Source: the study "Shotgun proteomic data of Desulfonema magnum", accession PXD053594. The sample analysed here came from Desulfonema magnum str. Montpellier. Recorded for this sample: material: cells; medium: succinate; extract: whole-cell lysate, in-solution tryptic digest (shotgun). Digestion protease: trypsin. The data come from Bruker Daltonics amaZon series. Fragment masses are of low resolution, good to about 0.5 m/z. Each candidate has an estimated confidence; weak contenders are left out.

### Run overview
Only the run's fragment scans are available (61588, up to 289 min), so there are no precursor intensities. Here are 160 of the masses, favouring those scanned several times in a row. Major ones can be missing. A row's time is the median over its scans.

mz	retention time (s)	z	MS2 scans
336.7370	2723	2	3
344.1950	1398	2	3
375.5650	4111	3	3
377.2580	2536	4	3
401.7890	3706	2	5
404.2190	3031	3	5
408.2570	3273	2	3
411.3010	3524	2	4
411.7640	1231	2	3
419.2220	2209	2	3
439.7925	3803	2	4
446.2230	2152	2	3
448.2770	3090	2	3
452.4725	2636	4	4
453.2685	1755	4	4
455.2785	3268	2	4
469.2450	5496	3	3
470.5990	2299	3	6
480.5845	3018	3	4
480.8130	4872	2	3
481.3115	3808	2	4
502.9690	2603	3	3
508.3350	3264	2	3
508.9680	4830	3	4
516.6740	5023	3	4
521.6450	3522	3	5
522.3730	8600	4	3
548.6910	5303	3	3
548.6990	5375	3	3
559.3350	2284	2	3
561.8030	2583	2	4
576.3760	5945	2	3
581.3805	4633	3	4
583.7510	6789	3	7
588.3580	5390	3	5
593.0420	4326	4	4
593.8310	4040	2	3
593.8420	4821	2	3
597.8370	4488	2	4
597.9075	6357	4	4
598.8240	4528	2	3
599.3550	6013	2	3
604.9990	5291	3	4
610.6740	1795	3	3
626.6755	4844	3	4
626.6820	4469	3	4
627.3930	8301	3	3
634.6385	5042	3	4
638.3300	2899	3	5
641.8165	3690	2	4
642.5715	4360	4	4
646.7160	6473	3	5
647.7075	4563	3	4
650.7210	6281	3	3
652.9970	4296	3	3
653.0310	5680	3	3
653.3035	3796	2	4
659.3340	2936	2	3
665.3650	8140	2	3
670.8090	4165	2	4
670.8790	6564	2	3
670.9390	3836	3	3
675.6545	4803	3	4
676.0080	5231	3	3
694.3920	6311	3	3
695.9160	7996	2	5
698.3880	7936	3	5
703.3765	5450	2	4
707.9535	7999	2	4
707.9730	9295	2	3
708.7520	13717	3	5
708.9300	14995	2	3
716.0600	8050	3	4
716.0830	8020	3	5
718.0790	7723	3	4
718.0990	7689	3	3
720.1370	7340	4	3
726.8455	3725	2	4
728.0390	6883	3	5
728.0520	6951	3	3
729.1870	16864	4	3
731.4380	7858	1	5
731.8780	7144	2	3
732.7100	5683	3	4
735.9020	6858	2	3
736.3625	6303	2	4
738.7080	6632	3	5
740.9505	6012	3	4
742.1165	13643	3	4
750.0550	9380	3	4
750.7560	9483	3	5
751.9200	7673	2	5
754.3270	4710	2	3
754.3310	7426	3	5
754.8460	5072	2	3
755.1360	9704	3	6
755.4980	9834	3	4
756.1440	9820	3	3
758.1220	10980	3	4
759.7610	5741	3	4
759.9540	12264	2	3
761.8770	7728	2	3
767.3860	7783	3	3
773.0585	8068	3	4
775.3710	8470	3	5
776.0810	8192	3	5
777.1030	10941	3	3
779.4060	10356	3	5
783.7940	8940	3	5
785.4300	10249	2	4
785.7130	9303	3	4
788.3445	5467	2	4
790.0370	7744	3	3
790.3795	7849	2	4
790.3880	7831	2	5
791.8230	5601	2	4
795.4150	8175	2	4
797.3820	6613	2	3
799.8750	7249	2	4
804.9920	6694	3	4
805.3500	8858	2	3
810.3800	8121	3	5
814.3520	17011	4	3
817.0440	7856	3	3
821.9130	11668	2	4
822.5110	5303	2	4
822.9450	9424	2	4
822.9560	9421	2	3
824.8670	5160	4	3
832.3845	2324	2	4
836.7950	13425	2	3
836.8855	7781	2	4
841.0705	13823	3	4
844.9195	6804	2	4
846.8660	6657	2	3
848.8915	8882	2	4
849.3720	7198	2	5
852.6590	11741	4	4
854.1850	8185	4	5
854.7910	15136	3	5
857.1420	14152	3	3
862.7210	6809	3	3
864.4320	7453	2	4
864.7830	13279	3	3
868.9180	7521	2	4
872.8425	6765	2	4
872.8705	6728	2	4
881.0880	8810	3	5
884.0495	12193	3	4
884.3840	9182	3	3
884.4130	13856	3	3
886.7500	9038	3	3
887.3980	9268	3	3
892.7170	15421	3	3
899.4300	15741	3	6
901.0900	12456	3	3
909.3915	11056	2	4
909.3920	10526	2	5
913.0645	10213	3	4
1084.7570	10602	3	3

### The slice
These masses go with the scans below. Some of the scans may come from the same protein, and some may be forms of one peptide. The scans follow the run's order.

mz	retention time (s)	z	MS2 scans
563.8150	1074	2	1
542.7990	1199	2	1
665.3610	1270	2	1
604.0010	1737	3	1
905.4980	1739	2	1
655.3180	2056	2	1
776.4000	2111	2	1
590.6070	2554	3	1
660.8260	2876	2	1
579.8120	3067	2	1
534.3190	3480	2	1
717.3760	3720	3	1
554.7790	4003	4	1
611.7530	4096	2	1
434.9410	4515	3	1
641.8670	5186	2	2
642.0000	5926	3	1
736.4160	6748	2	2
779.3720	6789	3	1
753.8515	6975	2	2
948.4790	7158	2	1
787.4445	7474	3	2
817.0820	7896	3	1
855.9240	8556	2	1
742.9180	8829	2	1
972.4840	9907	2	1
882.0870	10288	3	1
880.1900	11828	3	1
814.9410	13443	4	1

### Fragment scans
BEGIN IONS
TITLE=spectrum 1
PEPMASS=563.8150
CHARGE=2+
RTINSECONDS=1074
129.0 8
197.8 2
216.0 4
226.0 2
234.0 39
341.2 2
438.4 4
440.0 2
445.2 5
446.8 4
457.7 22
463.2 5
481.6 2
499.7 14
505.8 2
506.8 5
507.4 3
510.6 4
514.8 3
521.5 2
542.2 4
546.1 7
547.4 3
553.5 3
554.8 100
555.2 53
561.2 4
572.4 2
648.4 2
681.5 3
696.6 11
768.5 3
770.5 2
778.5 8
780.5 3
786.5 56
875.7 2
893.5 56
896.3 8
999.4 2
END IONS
Ions assigned: y2 +SK at 234.0 | y5 +PDD at 561.2 | y7 +PK at 786.5 | y8^2 +K at 457.7 | b3 +VLK at 341.2 | b4 +P at 438.4 | b7 +KPD at 778.5 | b8 +D at 893.5 | y1-18 at 129.0 | y7-18 at 768.5 | p-18^2 at 554.8
Candidate sequences:
1. VLKPKPDDSK [0.99]
From: Branched-chain-amino-acid aminotransferase (ilvE, A0A975BVX6)

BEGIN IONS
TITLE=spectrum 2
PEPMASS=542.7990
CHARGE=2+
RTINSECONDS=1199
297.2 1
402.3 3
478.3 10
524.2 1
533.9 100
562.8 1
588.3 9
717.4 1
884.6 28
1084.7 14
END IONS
Ions assigned: y3 +NLR at 402.3 | y5 +GE at 588.3 | y8 +PAK at 884.6 | y9^2 +A at 478.3 | p-18^2 at 533.9
Candidate sequences:
1. EAPAKGENLR [0.90]
From: Pyruvate carboxylase subunit B, PycB-like (dnm_059070, A0A975GQF6)

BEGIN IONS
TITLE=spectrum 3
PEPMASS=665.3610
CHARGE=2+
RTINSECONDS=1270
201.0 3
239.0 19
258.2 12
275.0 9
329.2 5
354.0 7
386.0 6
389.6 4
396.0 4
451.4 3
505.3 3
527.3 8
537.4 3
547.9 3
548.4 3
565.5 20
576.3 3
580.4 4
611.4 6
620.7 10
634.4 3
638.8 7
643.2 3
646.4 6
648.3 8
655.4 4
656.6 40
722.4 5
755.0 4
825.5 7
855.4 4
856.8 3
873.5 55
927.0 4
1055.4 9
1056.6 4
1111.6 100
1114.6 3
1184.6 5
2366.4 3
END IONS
Ions assigned: y2 +QK at 275.0 | y4 +TE at 505.3 | y5 +A at 576.3 | y8 +PLS at 873.5 | y10^2 +QK at 565.5 | b2 +AE at 201.0 | b3 +Q at 329.2 | b8 at 825.5 | b10 +TE at 1055.4 | y2-17 at 258.2 | y6-17 at 646.4 | y8-18 at 855.4 | y10-18 at 1111.6 | y11-18^2 at 620.7 | b5-17 at 537.4 | p-18^2 at 656.6 | b10 13C at 1056.6
Candidate sequences:
1. AEQKPLSATEQK [0.99]
From: Protein RecA (recA, A0A975BJJ9)

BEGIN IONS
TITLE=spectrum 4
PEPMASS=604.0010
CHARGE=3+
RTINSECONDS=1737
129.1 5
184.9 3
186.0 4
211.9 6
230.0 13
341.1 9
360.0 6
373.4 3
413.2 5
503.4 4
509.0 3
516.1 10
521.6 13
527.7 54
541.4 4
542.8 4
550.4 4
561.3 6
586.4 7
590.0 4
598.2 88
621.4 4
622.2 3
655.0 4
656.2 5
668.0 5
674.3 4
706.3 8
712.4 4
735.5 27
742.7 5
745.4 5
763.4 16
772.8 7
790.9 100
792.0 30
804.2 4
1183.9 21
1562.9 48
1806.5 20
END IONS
Ions assigned: y3 +HGK at 341.1 | y6 +HID at 706.3 | y7 +G at 763.4 | y13^2 at 674.3 | y14^2 +H at 742.7 | y15^2 +P at 790.9 | y15^3 at 527.7 | b2 +TK at 230.0 | b12^2 at 621.4 | b14^2 +ID at 735.5 | b15^2 +H at 804.2 | y1-18 at 129.1 | y2-18 at 186.0 | y7-18 at 745.4 | y15-18^3 at 521.6 | b10-17^2 at 516.1 | p-18^3 at 598.2
Candidate sequences:
1. TKPHVNVGTIGHIDHGK [0.99]
From: Elongation factor Tu (tuf, A0A975BGK9)

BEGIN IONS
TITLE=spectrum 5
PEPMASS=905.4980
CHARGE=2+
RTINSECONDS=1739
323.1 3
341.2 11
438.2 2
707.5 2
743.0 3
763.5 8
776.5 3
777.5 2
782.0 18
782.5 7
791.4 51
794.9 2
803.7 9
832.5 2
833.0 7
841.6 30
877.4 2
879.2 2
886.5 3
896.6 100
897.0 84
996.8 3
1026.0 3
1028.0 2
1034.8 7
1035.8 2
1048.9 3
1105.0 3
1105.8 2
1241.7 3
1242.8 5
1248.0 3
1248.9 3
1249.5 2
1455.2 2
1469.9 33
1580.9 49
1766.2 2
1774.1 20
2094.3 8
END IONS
The same neutral mass as scan 4, in a different charge state and at about the same time. Shared peaks include that scan's y3, y7 and y15^2.
Ions assigned: y3 +HGK at 341.2 | y7 at 763.5 | y10 +GTI at 1034.8 | y15 at 1580.9 | y15^2 at 791.4 | b7 at 776.5 | b12 at 1241.7 | b14 +ID at 1469.9 | b16^2 +HG at 832.5 | y3-18 at 323.1 | y4-18 at 438.2 | y15-18^2 at 782.0 | p-18^2 at 896.6 | y10 13C at 1035.8
Candidate sequences:
1. TKPHVNVGTIGHIDHGK [0.99]
From: Elongation factor Tu (tuf, A0A975BGK9)

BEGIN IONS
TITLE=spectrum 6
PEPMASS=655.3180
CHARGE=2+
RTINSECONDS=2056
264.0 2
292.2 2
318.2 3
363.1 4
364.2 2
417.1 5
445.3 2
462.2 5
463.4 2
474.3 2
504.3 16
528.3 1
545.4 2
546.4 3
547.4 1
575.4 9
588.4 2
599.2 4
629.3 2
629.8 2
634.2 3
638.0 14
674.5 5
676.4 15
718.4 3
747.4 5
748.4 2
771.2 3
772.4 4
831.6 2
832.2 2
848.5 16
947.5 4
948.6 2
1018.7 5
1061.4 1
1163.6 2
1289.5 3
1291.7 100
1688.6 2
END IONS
Ions assigned: y3 +NGK at 318.2 | y5 +GE at 504.3 | y6 +A at 575.4 | y7 +T at 676.4 | y8 +A at 747.4 | y9 +T at 848.5 | y10 +V at 947.5 | y10^2 at 474.3 | y11 +A at 1018.7 | b2 +QY at 292.2 | b3 +A at 363.1 | b4 +V at 462.2 | b6 +TA at 634.2 | b4-17 at 445.3 | b5-17 at 546.4 | b7-17 at 718.4 | b4 13C at 463.4 | b5-17 13C at 547.4 | y8 13C at 748.4 | y10 13C at 948.6
Candidate sequences:
1. QYAVTATAGENGK [0.99]
From: Bacterial repeat domain-containing protein (dnm_093440, A0A975BXQ6)

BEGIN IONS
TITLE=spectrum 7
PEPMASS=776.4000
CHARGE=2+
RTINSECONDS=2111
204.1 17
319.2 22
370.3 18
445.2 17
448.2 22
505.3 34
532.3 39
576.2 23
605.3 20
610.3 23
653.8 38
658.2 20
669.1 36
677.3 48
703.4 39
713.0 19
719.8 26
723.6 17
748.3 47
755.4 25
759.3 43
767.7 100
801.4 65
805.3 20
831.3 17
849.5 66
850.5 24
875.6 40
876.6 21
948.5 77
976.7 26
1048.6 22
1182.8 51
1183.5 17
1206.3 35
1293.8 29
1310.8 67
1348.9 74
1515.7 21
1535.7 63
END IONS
Ions assigned: y2 +GK at 204.1 | y3 +N[Deamidated] at 319.2 | y4 +E at 448.2 | y5 +G at 505.3 | y6 +A at 576.2 | y7 +T at 677.3 | y8 +A at 748.3 | y9 +T at 849.5 | y10 +V at 948.5 | y12 +YA at 1182.8 | y13 +Q at 1310.8 | y14^2 +K at 719.8 | b3 +IKQ at 370.3 | b6 +YAV at 703.4 | b8 +TA at 875.6 | b9 +T at 976.7 | b13 at 1348.9 | y9-18 at 831.3 | p-18^2 at 767.7 | y9 13C at 850.5 | b8 13C at 876.6
Candidate sequences:
1. IKQYAVTATAGEN[Deamidated]GK [0.99]
From: Bacterial repeat domain-containing protein (dnm_093440, A0A975BXQ6)

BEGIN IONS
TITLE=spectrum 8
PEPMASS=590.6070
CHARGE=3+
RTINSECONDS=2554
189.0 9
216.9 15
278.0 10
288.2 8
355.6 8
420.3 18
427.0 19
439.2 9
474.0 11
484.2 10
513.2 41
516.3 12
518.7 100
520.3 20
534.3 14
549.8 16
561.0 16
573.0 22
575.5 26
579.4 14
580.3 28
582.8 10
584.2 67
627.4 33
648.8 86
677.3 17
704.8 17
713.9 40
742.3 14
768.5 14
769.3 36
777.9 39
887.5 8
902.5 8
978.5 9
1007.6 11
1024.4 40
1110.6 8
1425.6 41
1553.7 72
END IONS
Ions assigned: y2 +IR at 288.2 | y4 +VE at 516.3 | y7^2 +HAD at 420.3 | y8^2 +Q at 484.2 | y10^2 +EA at 584.2 | y11^2 +E at 648.8 | y12 +E at 1425.6 | y13 +Q at 1553.7 | y13^3 at 518.7 | b2 +SE at 216.9 | b4 +QE at 474.0 | b11^2 at 627.4 | b12^2 +V at 677.3 | b13^2 +E at 742.3 | y10-18^2 at 575.5 | y11-18^3 at 427.0 | y13-18^2 at 768.5 | a2 at 189.0 | y12-17^2 or y12-18^2 at 704.8
Candidate sequences:
1. SEQEEEAQHADVEIR [0.99]
From: Redox complex linked to DsrAB, iron-sulfur binding subunit (dsrO, A0A975GKP3)

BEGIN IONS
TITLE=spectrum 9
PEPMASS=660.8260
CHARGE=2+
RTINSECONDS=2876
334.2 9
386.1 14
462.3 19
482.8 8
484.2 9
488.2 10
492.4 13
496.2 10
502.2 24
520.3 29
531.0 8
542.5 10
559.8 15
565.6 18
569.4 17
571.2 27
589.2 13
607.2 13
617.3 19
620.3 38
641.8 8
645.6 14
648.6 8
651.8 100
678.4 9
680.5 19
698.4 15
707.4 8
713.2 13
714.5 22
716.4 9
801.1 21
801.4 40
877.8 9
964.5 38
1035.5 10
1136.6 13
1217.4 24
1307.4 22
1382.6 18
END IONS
Ions assigned: y5 at 617.3 | y6 +P at 714.5 | y7 +S at 801.4 | y8 +Y at 964.5 | y8^2 at 482.8 | y9 +A at 1035.5 | y10 +T at 1136.6 | b5 at 520.3 | b6 +S at 607.2 | y10-18^2 at 559.8 | b5-18 at 502.2 | p-18^2 at 651.8
Candidate sequences:
1. SPTAYSPNTLNR [0.99]
From: OmpA-like domain-containing protein (dnm_005380, A0A975BFM0)

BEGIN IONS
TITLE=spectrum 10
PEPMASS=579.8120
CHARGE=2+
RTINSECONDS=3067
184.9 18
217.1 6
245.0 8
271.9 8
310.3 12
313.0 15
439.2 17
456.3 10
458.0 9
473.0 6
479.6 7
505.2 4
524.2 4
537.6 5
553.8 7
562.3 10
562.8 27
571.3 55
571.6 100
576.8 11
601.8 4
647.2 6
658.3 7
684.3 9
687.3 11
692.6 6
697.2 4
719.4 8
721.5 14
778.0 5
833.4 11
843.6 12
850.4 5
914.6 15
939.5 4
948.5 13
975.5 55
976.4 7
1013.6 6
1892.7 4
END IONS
Ions assigned: y6 at 658.3 | y8 +GQ at 843.6 | y9 +A at 914.6 | y9^2 at 458.0 | b2 +MI at 245.0 | y4-18 at 456.3 | a2 at 217.1
Candidate sequences:
1. MIAGQSPVVTR [0.70]
2. other [0.30]
From: Large ribosomal subunit protein uL5 (rplE, A0A975BH91), if the peptide is right

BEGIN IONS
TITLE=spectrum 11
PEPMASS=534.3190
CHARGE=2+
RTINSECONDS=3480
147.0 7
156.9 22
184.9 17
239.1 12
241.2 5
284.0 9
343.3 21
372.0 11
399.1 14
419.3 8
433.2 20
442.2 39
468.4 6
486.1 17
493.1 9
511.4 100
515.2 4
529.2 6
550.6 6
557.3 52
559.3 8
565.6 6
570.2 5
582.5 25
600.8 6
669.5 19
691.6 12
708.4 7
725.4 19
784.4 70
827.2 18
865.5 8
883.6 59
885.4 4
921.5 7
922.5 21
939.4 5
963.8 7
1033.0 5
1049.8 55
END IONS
Ions assigned: y1 +K at 147.0 | y3 +PV at 343.3 | y5 +PA at 511.4 | y6 +A at 582.5 | y7 +S at 669.5 | y8 +D at 784.4 | y9 +V at 883.6 | y9^2 at 442.2 | b2 +AL at 184.9 | b3 +V at 284.0 | b4 +D at 399.1 | b5 +S at 486.1 | b6 +A at 557.3 | b8 +PA at 725.4 | b10 +PV at 921.5 | y6-17 at 565.6 | y9-18 at 865.5 | y9-18^2 at 433.2 | b5-18 at 468.4 | b8-17 at 708.4 | a6 at 529.2
Candidate sequences:
1. ALVDSAPAPVK [0.99]
From: Large ribosomal subunit protein bL12 (rplL, A0A975GL12)

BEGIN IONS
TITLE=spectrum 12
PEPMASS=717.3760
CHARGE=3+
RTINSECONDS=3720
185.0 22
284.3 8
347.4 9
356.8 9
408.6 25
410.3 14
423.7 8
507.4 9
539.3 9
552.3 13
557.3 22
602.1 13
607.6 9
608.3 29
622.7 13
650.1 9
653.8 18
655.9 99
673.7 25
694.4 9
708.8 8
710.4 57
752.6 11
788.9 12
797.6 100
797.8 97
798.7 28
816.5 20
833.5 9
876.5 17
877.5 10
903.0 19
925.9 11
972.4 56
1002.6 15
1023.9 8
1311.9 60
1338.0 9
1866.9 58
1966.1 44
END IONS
Compared with scan 11, the neutral mass is about 1082.48 Da heavier. Shared peaks include scan 11's b2, b3 and b6. Moved by the same mass: scan 11's y8 to 1866.9 (y18 here), y9 to 1966.1 (y19 here).
Ions assigned: y3 +AEK at 347.4 | y7 at 816.5 | y7^2 at 408.6 | y9 +GV at 972.4 | y15^2 at 797.6 | y17^2 +SA at 876.5 | y18 +D at 1866.9 | y19 +V at 1966.1 | b2 +AL at 185.0 | b3 +V at 284.3 | b6 +DSA at 557.3 | b18^3 at 602.1 | b20^2 +AE at 1002.6 | b6-18 at 539.3 | y12-18^2 or y19^3 at 655.9 | y15-17^2 or y15-18^2 at 788.9
Candidate sequences:
1. ALVDSAPAPVKEGVPKEDAEK [0.90]
From: Large ribosomal subunit protein bL12 (rplL, A0A975GL12)

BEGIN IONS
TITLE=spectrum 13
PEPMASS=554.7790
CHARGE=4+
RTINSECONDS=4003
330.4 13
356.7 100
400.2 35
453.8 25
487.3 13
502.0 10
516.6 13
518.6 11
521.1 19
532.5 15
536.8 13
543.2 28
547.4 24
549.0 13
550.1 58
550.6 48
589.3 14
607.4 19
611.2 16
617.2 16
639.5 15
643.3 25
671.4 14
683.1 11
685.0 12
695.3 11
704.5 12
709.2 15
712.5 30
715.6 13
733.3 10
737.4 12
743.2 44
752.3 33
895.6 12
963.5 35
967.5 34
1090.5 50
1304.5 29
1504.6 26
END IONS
Ions assigned: y6 at 712.5 | y6^2 at 356.7 | y7^2 +S at 400.2 | y13^3 at 487.3 | y14^3 +S at 516.6 | y17^2 +HLH at 967.5 | y18^3 +I at 683.1 | y19^3 +P at 715.6 | b5 at 532.5 | b9^2 at 521.1 | b12^2 +TSG at 643.3 | b13^2 +M at 709.2 | b14^2 +S at 752.3 | b14^3 at 502.0 | y6-17 at 695.3 | b14-18^2 at 743.2 | p-18^4 at 550.1
Candidate sequences:
1. APIHLHSHFTSGMSPMSHLK as its M+1 isotope [0.99]
From: Pyruvate carboxylase subunit B, PycB-like (dnm_059070, A0A975GQF6)

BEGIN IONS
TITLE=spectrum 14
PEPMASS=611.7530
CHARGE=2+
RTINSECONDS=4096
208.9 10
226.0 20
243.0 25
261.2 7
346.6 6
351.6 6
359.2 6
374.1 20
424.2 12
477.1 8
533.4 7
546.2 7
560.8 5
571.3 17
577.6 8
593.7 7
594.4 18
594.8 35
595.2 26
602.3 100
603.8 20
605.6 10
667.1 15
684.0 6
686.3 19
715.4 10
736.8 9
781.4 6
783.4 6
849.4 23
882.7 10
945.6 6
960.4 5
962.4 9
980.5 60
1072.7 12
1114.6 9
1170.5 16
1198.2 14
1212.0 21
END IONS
Ions assigned: y2 +NK at 261.2 | y3 +Y at 424.2 | y4 +F at 571.3 | y5 +D at 686.3 | y6 +Y at 849.4 | y7 +M at 980.5 | b2 +NQ at 243.0 | b3 +M at 374.1 | b7 at 962.4 | b2-17 at 226.0 | b6-18 at 781.4 | p-18^2 at 602.3
Candidate sequences:
1. NQMYDFYNK [0.99]
From: Large ribosomal subunit protein uL5 (rplE, A0A975BH91)

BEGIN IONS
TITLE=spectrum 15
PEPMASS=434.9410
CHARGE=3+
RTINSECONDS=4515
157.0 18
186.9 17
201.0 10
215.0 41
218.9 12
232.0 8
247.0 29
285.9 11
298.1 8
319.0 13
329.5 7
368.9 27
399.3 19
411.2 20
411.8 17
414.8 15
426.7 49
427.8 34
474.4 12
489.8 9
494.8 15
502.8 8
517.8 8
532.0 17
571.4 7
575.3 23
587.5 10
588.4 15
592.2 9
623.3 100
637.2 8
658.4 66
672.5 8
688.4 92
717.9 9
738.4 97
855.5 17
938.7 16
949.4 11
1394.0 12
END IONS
Ions assigned: no ion series assigned
Candidate sequences: not identified

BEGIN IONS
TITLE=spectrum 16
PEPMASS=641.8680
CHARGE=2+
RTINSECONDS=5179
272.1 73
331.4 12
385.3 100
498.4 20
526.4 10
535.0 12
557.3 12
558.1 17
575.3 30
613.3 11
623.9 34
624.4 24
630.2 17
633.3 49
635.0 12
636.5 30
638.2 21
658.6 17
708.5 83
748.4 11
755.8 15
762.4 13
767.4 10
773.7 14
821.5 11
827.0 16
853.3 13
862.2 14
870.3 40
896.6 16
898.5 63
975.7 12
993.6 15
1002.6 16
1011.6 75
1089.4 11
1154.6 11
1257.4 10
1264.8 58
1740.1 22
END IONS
Ions assigned: y2 +PR at 272.1 | y3 +I at 385.3 | y4 +L at 498.4 | y6 +PL at 708.5 | y8 +TS at 896.6 | y10 +EE at 1154.6 | b6 at 575.3 | b9 +PLL at 898.5 | b10 +I at 1011.6 | b6-18 at 557.3 | b8-18 at 767.4 | b10-18 at 993.6 | p-18^2 at 633.3
Candidate sequences:
1. AGEETSPLLIPR [0.99]
From: ATP synthase gamma chain (atpG, A0A975BWY2)

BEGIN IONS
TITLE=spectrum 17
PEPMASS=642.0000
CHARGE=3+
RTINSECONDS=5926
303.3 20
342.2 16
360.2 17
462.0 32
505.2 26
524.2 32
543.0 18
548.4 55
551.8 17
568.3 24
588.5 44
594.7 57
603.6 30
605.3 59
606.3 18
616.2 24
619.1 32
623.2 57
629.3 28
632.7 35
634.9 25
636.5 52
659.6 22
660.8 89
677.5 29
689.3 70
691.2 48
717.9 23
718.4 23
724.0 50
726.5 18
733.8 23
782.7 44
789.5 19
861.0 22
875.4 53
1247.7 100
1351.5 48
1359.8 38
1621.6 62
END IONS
Ions assigned: y2 +QR at 303.3 | y3 +G at 360.2 | y5 +GM at 548.4 | y6 +G at 605.3 | y8 +IA at 789.5 | y12^2 at 594.7 | y13^2 +G at 623.2 | b8^2 at 462.0 | b10^2 +VI at 568.3 | b12^2 +IA at 660.8 | b13^2 +G at 689.3 | b15^2 +GM at 782.7 | b16 +G at 1621.6 | b17^2 +Q at 875.4 | y3-18 at 342.2 | b11-18^2 or b11-17^2 at 616.2 | y6 13C at 606.3
Candidate sequences:
1. WLHDQGADVIIAGGMGQR [0.98]
From: Dinitrogenase iron-molybdenum cofactor domain-containing protein (dnm_096500, A0A975BXI4)

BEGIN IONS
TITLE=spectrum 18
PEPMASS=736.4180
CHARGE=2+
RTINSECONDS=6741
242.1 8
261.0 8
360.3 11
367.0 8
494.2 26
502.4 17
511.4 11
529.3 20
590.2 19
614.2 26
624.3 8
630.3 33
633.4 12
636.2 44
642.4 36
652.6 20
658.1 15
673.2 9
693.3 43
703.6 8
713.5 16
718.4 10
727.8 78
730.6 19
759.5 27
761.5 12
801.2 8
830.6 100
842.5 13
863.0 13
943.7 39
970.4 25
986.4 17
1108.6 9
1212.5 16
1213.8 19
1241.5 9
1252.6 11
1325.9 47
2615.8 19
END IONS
Ions assigned: y4 at 502.4 | y5 +Q at 630.3 | y6 +E at 759.5 | y7 +A at 830.6 | y8 +L at 943.7 | y11^2 +EQA at 636.2 | y12^2 +L at 693.3 | b5 at 529.3 | b6 +L at 642.4 | b7 +A at 713.5 | b8 +E at 842.5 | b9 +Q at 970.4 | b11 +EL at 1212.5 | b12 +L at 1325.9 | y2-18 at 242.1 | b5-18 at 511.4 | b6-18 at 624.3 | p-18^2 at 727.8
Candidate sequences:
1. SLEQALAEQELLK [0.99]
From: Pyruvate carboxylase subunit B, PycB-like (dnm_059070, A0A975GQF6)

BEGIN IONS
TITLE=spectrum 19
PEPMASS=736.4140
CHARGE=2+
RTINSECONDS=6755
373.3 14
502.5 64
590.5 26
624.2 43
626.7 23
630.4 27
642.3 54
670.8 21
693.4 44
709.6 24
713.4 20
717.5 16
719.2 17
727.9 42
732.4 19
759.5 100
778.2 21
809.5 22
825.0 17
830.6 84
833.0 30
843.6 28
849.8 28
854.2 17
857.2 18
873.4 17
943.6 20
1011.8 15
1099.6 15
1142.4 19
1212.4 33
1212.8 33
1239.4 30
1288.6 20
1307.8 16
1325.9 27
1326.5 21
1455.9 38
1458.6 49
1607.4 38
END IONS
The same precursor as scan 18 and at about the same time. Shared peaks include that scan's b7, b11, b12, y4, y5, y6, y7 and y8.
Ions assigned: y3 +LLK at 373.3 | y4 +E at 502.5 | y5 +Q at 630.4 | y6 +E at 759.5 | y7 +A at 830.6 | y8 +L at 943.6 | b6 at 642.3 | b7 +A at 713.4 | b10 +EQE at 1099.6 | b11 +L at 1212.4 | b12 +L at 1325.9 | b12-18 at 1307.8 | p-18^2 at 727.9
Candidate sequences:
1. SLEQALAEQELLK [0.99]
From: Pyruvate carboxylase subunit B, PycB-like (dnm_059070, A0A975GQF6)

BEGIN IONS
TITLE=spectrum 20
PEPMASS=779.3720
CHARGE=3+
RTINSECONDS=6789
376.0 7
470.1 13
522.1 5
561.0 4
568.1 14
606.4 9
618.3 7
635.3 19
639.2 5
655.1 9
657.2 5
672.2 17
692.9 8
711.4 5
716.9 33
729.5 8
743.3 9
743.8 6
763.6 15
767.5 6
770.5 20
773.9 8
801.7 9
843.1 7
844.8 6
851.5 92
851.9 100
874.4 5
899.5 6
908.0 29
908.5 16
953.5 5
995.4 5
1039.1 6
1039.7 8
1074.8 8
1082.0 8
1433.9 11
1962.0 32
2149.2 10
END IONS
Ions assigned: y12^2 at 729.5 | y14^2 +PF at 851.9 | y14^3 at 568.1 | y15^2 +I at 908.0 | y16 +F at 1962.0 | y16^3 at 655.1 | y17^2 +D at 1039.1 | y18^2 +A at 1074.8 | y18^3 at 716.9 | b5 at 522.1 | b6 +I at 635.3 | y6-17 at 770.5 | y11^2 or y5-18 at 672.2
Candidate sequences:
1. GMADFIPFDQIDKAPEEKER [0.90]
From: Elongation factor Tu (tuf, A0A975BGK9)

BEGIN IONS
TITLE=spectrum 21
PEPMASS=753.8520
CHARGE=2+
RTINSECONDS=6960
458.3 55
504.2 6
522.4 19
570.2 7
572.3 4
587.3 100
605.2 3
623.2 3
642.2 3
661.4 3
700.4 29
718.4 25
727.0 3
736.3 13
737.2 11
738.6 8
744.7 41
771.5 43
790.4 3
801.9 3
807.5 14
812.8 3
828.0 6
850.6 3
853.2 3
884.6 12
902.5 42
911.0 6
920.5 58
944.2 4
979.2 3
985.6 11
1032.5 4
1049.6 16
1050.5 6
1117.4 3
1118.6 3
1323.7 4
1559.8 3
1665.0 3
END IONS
Ions assigned: y3 +PWR at 458.3 | y4 +E at 587.3 | y5 +I at 700.4 | y6 +A at 771.5 | y7 +I at 884.6 | y8 +T at 985.6 | b5 at 522.4 | b6 +T at 623.2 | b7 +I at 736.3 | b8 +A at 807.5 | b9 +I at 920.5 | b10 +E at 1049.6 | b5-18 at 504.2 | b6-18 at 605.2 | b7-18 at 718.4 | b8-17 at 790.4 | b9-18 at 902.5 | b10-17 at 1032.5 | a11 at 1118.6 | p-18^2 at 744.7 | b10 13C at 1050.5
Candidate sequences:
1. FSDGDTIAIEPWR [0.99]
From: succinate dehydrogenase (sdhB1, A0A975GP49)

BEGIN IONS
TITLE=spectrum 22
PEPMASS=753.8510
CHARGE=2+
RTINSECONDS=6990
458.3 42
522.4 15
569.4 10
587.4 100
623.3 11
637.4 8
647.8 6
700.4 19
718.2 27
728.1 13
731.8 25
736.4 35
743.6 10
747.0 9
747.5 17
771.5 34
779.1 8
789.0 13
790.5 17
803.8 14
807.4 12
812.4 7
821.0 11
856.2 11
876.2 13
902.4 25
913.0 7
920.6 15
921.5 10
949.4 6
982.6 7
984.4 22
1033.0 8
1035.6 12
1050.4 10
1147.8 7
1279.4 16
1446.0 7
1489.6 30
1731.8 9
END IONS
Same precursor as scan 21 and at about the same time. Recurring here: that scan's b6, b7, b8, b9, y3, y4, y5 and y6.
Ions assigned: y3 +PWR at 458.3 | y4 +E at 587.4 | y5 +I at 700.4 | y6 +A at 771.5 | b5 at 522.4 | b6 +T at 623.3 | b7 +I at 736.4 | b8 +A at 807.4 | b9 +I at 920.6 | y4-18 at 569.4 | b9-18 at 902.4 | b9 13C at 921.5
Candidate sequences:
1. FSDGDTIAIEPWR [0.99]
From: succinate dehydrogenase (sdhB1, A0A975GP49)

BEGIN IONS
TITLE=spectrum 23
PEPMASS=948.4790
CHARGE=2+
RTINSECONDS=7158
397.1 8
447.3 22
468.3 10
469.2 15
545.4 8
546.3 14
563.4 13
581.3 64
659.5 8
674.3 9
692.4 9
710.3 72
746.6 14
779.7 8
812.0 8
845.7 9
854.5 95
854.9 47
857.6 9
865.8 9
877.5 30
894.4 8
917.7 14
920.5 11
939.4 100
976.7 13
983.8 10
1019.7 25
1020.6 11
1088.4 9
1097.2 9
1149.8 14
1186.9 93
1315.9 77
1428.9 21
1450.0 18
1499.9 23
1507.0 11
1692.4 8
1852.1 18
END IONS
Ions assigned: y4 at 447.3 | y5 +V at 546.3 | y6 +L at 659.5 | y7 +S at 746.6 | y8 +M at 877.5 | y9 +V at 976.7 | y10^2 +L at 545.4 | y11 +P at 1186.9 | y12 +E at 1315.9 | y13 +I at 1428.9 | y14 +A at 1499.9 | y16^2 +HA at 854.5 | b4 at 397.1 | b5 +A at 468.3 | b6 +I at 581.3 | b7 +E at 710.3 | b9 +PL at 920.5 | b10 +V at 1019.7 | b14 at 1450.0 | b15 +G at 1507.0 | y16-18^2 at 845.7 | b6-18 at 563.4 | b7-18 at 692.4 | a8 at 779.7 | p-18^2 at 939.4 | b10 13C at 1020.6
Candidate sequences:
1. TSHAAIEPLVMSLVGTNR [0.99]
From: Pyruvate carboxylase subunit B, PycB-like (dnm_059070, A0A975GQF6)

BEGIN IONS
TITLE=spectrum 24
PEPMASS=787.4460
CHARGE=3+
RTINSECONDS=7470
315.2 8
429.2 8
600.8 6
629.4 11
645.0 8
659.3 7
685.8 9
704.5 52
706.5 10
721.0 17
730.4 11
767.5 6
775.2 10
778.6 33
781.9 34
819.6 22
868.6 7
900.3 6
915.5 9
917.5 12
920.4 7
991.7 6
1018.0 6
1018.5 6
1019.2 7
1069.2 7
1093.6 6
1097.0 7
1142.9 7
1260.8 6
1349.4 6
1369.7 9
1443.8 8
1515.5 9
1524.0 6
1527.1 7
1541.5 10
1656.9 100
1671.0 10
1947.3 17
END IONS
Ions assigned: y6 at 704.5 | y7 +D at 819.6 | y8 +T at 920.4 | y9 +A at 991.7 | y15 at 1671.0 | y17 +LY at 1947.3 | y18^2 +S at 1018.0 | y20^2 +GT at 1097.0 | b13 at 1369.7 | b13^2 at 685.8 | b14^2 +A at 721.0 | b16 +TD at 1656.9 | b21^2 at 1093.6 | y19-18^3 at 706.5 | b15-18 at 1524.0 | b17-18^2 at 868.6 | y16^2 or a9 at 917.5 | p-18^3 at 781.9
Candidate sequences:
1. APGTSLYVRPTIIATDPYLGVR [0.90]
From: Branched-chain-amino-acid aminotransferase (ilvE, A0A975BVX6)

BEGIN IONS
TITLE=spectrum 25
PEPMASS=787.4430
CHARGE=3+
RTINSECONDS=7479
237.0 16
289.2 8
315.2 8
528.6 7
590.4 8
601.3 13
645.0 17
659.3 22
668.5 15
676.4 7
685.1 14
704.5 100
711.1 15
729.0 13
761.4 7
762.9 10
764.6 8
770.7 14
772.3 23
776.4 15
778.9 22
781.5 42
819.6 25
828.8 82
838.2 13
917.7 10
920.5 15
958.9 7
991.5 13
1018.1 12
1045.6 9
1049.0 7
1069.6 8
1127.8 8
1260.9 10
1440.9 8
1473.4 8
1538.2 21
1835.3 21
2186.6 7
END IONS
Same precursor as scan 24 and at about the same time. The peaks in common include scan 24's y6, y7, y8, y9 and y18^2.
Ions assigned: y6 at 704.5 | y7 +D at 819.6 | y8 +T at 920.5 | y9 +A at 991.5 | y16^2 at 917.7 | y18^2 +SL at 1018.1 | b14 at 1440.9 | b16^2 +TD at 828.8 | b18^2 +PY at 958.9 | y5-17 at 590.4 | b13-18^2 at 676.4 | a8 at 761.4 | p-18^3 at 781.5
Candidate sequences:
1. APGTSLYVRPTIIATDPYLGVR [0.90]
From: Branched-chain-amino-acid aminotransferase (ilvE, A0A975BVX6)

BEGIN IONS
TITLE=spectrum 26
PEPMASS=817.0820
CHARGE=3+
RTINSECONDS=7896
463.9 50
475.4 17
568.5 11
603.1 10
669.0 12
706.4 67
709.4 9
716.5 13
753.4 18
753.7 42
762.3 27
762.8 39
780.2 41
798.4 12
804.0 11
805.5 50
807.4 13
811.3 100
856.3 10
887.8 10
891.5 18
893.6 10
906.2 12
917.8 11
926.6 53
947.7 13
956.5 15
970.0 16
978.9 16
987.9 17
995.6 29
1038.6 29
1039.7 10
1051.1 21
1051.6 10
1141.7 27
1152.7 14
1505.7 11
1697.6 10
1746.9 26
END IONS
Ions assigned: y5 at 475.4 | y7 +IQ at 716.5 | y9 +PI at 926.6 | y9^2 at 463.9 | y14^2 at 706.4 | y15^2 +F at 780.2 | b7 at 891.5 | b8 +F at 1038.6 | b9^2 +P at 568.5 | b13^2 at 762.8 | b17^2 at 987.9 | b13-18 at 1505.7 | b13-18^2 at 753.7 | b19-18^2 at 1051.1 | b8 13C at 1039.7
Candidate sequences:
1. ELLDKYEFPGDDTPIIQGSALK [0.90]
From: Elongation factor Tu (tuf, A0A975BGK9)

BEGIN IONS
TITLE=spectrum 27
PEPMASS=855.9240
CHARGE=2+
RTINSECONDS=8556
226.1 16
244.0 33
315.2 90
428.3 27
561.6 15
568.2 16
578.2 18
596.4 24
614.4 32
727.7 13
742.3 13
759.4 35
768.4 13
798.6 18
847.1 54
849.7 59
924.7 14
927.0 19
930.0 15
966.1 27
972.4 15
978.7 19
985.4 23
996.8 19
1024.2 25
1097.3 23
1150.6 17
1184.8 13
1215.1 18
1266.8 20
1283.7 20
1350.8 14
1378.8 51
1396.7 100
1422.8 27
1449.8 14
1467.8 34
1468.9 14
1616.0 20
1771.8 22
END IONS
Ions assigned: y2 +PK at 244.0 | y3 +A at 315.2 | y4 +I at 428.3 | y6 +SV at 614.4 | y7 +L at 727.7 | y8 +A at 798.6 | b10 at 1097.3 | b11 +S at 1184.8 | b12 +V at 1283.7 | b13 +I at 1396.7 | b14 +A at 1467.8 | y2-18 at 226.1 | b5-18 at 578.2 | b13-18 at 1378.8 | b14-18 at 1449.8 | a5 at 568.2 | b5 or y6-18 at 596.4 | p-18^2 at 847.1 | b14 13C at 1468.9
Candidate sequences:
1. FFSDVSDDALSVIAPK [0.99]
From: Cyclic nucleotide-binding domain-containing protein (dnm_044420, A0A975BNA5)

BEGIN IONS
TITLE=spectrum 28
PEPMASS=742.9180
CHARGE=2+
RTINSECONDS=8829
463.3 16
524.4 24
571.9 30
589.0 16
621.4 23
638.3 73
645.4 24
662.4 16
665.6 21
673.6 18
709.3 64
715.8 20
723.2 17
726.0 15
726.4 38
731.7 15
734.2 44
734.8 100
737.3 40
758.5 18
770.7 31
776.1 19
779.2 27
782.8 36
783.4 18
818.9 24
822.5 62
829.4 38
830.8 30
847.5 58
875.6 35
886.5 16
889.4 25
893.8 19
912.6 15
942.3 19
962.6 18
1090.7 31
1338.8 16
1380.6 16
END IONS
Ions assigned: y4 at 524.4 | y5 +N at 638.3 | y6 +A at 709.3 | y7 +I at 822.5 | b4 at 463.3 | b8 at 847.5 | b10 +NE at 1090.7 | b12 +FT at 1338.8 | b6-18 at 645.4 | b7-18 at 758.5 | b8-18 at 829.4 | p-18^2 at 734.2
Candidate sequences:
1. SYIVSLIANEFTK [0.99]
From: SapC domain-containing protein (dnm_038870, A0A975BMQ3)

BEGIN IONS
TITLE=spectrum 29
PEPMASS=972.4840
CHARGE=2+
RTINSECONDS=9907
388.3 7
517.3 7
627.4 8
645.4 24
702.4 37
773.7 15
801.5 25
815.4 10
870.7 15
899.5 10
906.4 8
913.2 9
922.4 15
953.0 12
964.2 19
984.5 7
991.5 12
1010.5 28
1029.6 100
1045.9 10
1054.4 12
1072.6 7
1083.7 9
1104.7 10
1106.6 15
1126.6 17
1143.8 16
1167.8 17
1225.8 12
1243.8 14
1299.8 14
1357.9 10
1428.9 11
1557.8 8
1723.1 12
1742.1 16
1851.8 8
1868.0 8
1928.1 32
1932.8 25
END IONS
Ions assigned: y4 at 388.3 | y5 +E at 517.3 | y7 +GA at 645.4 | y8 +G at 702.4 | y9 +V at 801.5 | y11 +DI at 1029.6 | b11 at 1143.8 | b13 +VG at 1299.8 | y7-18 at 627.4 | y19-18^2 at 899.5 | b11-17 at 1126.6 | b12-17 at 1225.8 | b18-18 at 1723.1 | b19-17 at 1851.8
Candidate sequences:
1. QAAITADLMDIVGGAEALKG [0.90]
From: ATP synthase gamma chain (atpG, A0A975BWY2)

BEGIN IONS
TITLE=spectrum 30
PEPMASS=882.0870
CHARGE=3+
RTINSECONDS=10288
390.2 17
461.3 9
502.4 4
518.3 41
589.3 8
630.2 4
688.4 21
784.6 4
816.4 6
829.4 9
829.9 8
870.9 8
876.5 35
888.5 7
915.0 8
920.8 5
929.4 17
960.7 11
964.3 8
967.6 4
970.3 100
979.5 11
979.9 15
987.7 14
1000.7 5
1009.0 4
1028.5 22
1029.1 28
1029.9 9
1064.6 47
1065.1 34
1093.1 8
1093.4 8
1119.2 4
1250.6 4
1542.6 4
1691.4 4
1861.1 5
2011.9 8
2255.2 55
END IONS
Ions assigned: y3 +DQK at 390.2 | y4 +A at 461.3 | y5 +G at 518.3 | y6 +A at 589.3 | y7 +V at 688.4 | y9 +TV at 888.5 | y10 +V at 987.7 | y13^2 +DGV at 630.2 | y18^2 at 915.0 | y19^2 +V at 964.3 | b9 at 816.4 | b17^2 at 829.4 | b19^2 +VT at 929.4 | b24 at 2255.2 | b20-18^2 at 970.3 | b24-18^2 at 1119.2 | b21^2 or b11-17 at 1028.5 | p-18^3 at 876.5
Candidate sequences:
1. ESGGSVEAVDNEIVDGVVTVVAGADQK [0.90]
From: Bacterial repeat domain-containing protein (dnm_093440, A0A975BXQ6)

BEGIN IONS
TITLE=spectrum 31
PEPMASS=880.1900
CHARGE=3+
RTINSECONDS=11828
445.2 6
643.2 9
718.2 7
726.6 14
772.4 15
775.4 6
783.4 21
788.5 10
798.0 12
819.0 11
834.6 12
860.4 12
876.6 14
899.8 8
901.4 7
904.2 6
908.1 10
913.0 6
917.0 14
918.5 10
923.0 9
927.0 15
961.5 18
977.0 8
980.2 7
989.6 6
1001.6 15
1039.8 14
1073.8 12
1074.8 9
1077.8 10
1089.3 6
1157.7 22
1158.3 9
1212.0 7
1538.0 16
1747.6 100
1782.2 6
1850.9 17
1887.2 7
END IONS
Ions assigned: y7 at 788.5 | y8 +I at 901.4 | y10 +AT at 1073.8 | y18^2 at 918.5 | y21^2 +VLE at 1089.3 | y22^2 +H at 1157.7 | y22^3 at 772.4 | b9 at 961.5 | b16^2 at 819.0 | b18 +TI at 1850.9 | b4-17 at 445.2 | b17-18^2 at 860.4 | b18-18^2 at 917.0 | y14^2 or y21^3 at 726.6 | b15^2 or y15^2 at 783.4 | y10 13C at 1074.8
Candidate sequences:
1. NPLHVLESAILGAHIATIPFNVLAK [0.90]
From: Probable transaldolase (tal, A0A975BLU4)

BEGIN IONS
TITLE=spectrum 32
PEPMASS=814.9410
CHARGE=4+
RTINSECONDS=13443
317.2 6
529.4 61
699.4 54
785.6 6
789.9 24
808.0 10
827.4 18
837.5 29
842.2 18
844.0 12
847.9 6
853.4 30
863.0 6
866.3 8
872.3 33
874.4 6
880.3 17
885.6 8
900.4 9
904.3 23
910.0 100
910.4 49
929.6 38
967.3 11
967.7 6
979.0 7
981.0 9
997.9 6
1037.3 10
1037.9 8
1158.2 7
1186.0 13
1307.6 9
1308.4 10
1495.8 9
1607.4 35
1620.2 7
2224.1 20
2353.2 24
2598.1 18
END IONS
Ions assigned: y9 at 997.9 | y16^2 at 844.0 | y18^2 +TA at 929.6 | y19^2 +T at 981.0 | y26^3 at 853.4 | b16^2 at 785.6 | b17-18^2 at 842.2 | b6 or b14^2 at 699.4
Candidate sequences:
1. KEAC[Carbamidomethyl]PLGLAPTASTTAMLAMGDALAVVLINKK as its M+1 isotope [0.40]
2. KEAC[Carbamidomethyl]PLGLAPTASTTAMLAMGDALAVVLIN[Deamidated]KK [0.15]
3. other [0.45]
The 1 Da shift has two readings: isotope or deamidation.
From: Arabinose 5-phosphate isomerase (kdsD, A0A975BKR3), if the peptide is right

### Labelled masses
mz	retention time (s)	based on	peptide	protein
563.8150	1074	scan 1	VLKPKPDDSK	ilvE
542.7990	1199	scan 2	EAPAKGENLR	Pyruvate carboxylase subunit B, PycB-like (A0A975GQF6)
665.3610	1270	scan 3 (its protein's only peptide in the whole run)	AEQKPLSATEQK	recA (rests on one peptide)
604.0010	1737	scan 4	TKPHVNVGTIGHIDHGK	tuf
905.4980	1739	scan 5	TKPHVNVGTIGHIDHGK	tuf
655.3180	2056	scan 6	QYAVTATAGENGK	Bacterial repeat domain-containing protein (A0A975BXQ6)
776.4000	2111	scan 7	IKQYAVTATAGEN[Deamidated]GK	Bacterial repeat domain-containing protein (A0A975BXQ6)
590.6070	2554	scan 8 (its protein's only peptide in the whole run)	SEQEEEAQHADVEIR	dsrO (rests on one peptide)
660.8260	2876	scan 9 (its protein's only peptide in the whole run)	SPTAYSPNTLNR	OmpA-like domain-containing protein (A0A975BFM0) (rests on one peptide)
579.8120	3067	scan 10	MIAGQSPVVTR (uncertain)	rplE, if the peptide is right
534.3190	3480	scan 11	ALVDSAPAPVK	rplL
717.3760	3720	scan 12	ALVDSAPAPVKEGVPKEDAEK	rplL
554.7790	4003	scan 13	APIHLHSHFTSGMSPMSHLK as its M+1 isotope	Pyruvate carboxylase subunit B, PycB-like (A0A975GQF6)
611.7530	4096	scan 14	NQMYDFYNK	rplE
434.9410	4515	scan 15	unassigned	-
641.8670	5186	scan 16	AGEETSPLLIPR	atpG
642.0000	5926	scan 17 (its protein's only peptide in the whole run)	WLHDQGADVIIAGGMGQR	Dinitrogenase iron-molybdenum cofactor domain-containing protein (A0A975BXI4) (rests on one peptide)
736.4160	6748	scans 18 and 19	SLEQALAEQELLK	Pyruvate carboxylase subunit B, PycB-like (A0A975GQF6)
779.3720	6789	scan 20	GMADFIPFDQIDKAPEEKER	tuf
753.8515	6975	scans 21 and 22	FSDGDTIAIEPWR	sdhB1
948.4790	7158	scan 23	TSHAAIEPLVMSLVGTNR	Pyruvate carboxylase subunit B, PycB-like (A0A975GQF6)
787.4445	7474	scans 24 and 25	APGTSLYVRPTIIATDPYLGVR	ilvE
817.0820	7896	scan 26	ELLDKYEFPGDDTPIIQGSALK	tuf
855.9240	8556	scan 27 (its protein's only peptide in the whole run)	FFSDVSDDALSVIAPK	Cyclic nucleotide-binding domain-containing protein (A0A975BNA5) (rests on one peptide)
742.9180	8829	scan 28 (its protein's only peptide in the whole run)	SYIVSLIANEFTK	SapC domain-containing protein (A0A975BMQ3) (rests on one peptide)
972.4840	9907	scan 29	QAAITADLMDIVGGAEALKG	atpG
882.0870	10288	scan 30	ESGGSVEAVDNEIVDGVVTVVAGADQK	Bacterial repeat domain-containing protein (A0A975BXQ6)
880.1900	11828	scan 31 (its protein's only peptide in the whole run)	NPLHVLESAILGAHIATIPFNVLAK	tal (rests on one peptide)
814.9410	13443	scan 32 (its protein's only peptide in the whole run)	KEAC[Carbamidomethyl]PLGLAPTASTTAMLAMGDALAVVLINKK as its M+1 isotope (only a guess)	kdsD, if the peptide is right (rests on one peptide)

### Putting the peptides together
- Scans 1, 24 and 25: 2 peptides of Branched-chain-amino-acid aminotransferase (ilvE, A0A975BVX6). These scans cover residues 10-19 and 128-149 of its 353 residues.
- Scans 2, 13, 18, 19 and 23: 4 peptides of Pyruvate carboxylase subunit B, PycB-like (dnm_059070, A0A975GQF6). These scans cover residues 225-244, 264-281, 492-504 and 518-527 of its 689 residues.
- Scans 4, 5, 20 and 26: 3 peptides of Elongation factor Tu (tuf, A0A975BGK9). These scans cover residues 18-34, 49-68 and 165-186 of its 406 residues.
- Scans 6, 7 and 30: 3 peptides of Bacterial repeat domain-containing protein (dnm_093440, A0A975BXQ6). These scans cover residues 341-355 and 437-463 of its 700 residues.
- Scans 11 and 12: 2 peptides of Large ribosomal subunit protein bL12 (rplL, A0A975GL12). These scans cover residues 93-113 of its 128 residues.
- Scans 16 and 29: 2 peptides of ATP synthase gamma chain (atpG, A0A975BWY2). These scans cover residues 60-71 and 278-297 of its 297 residues.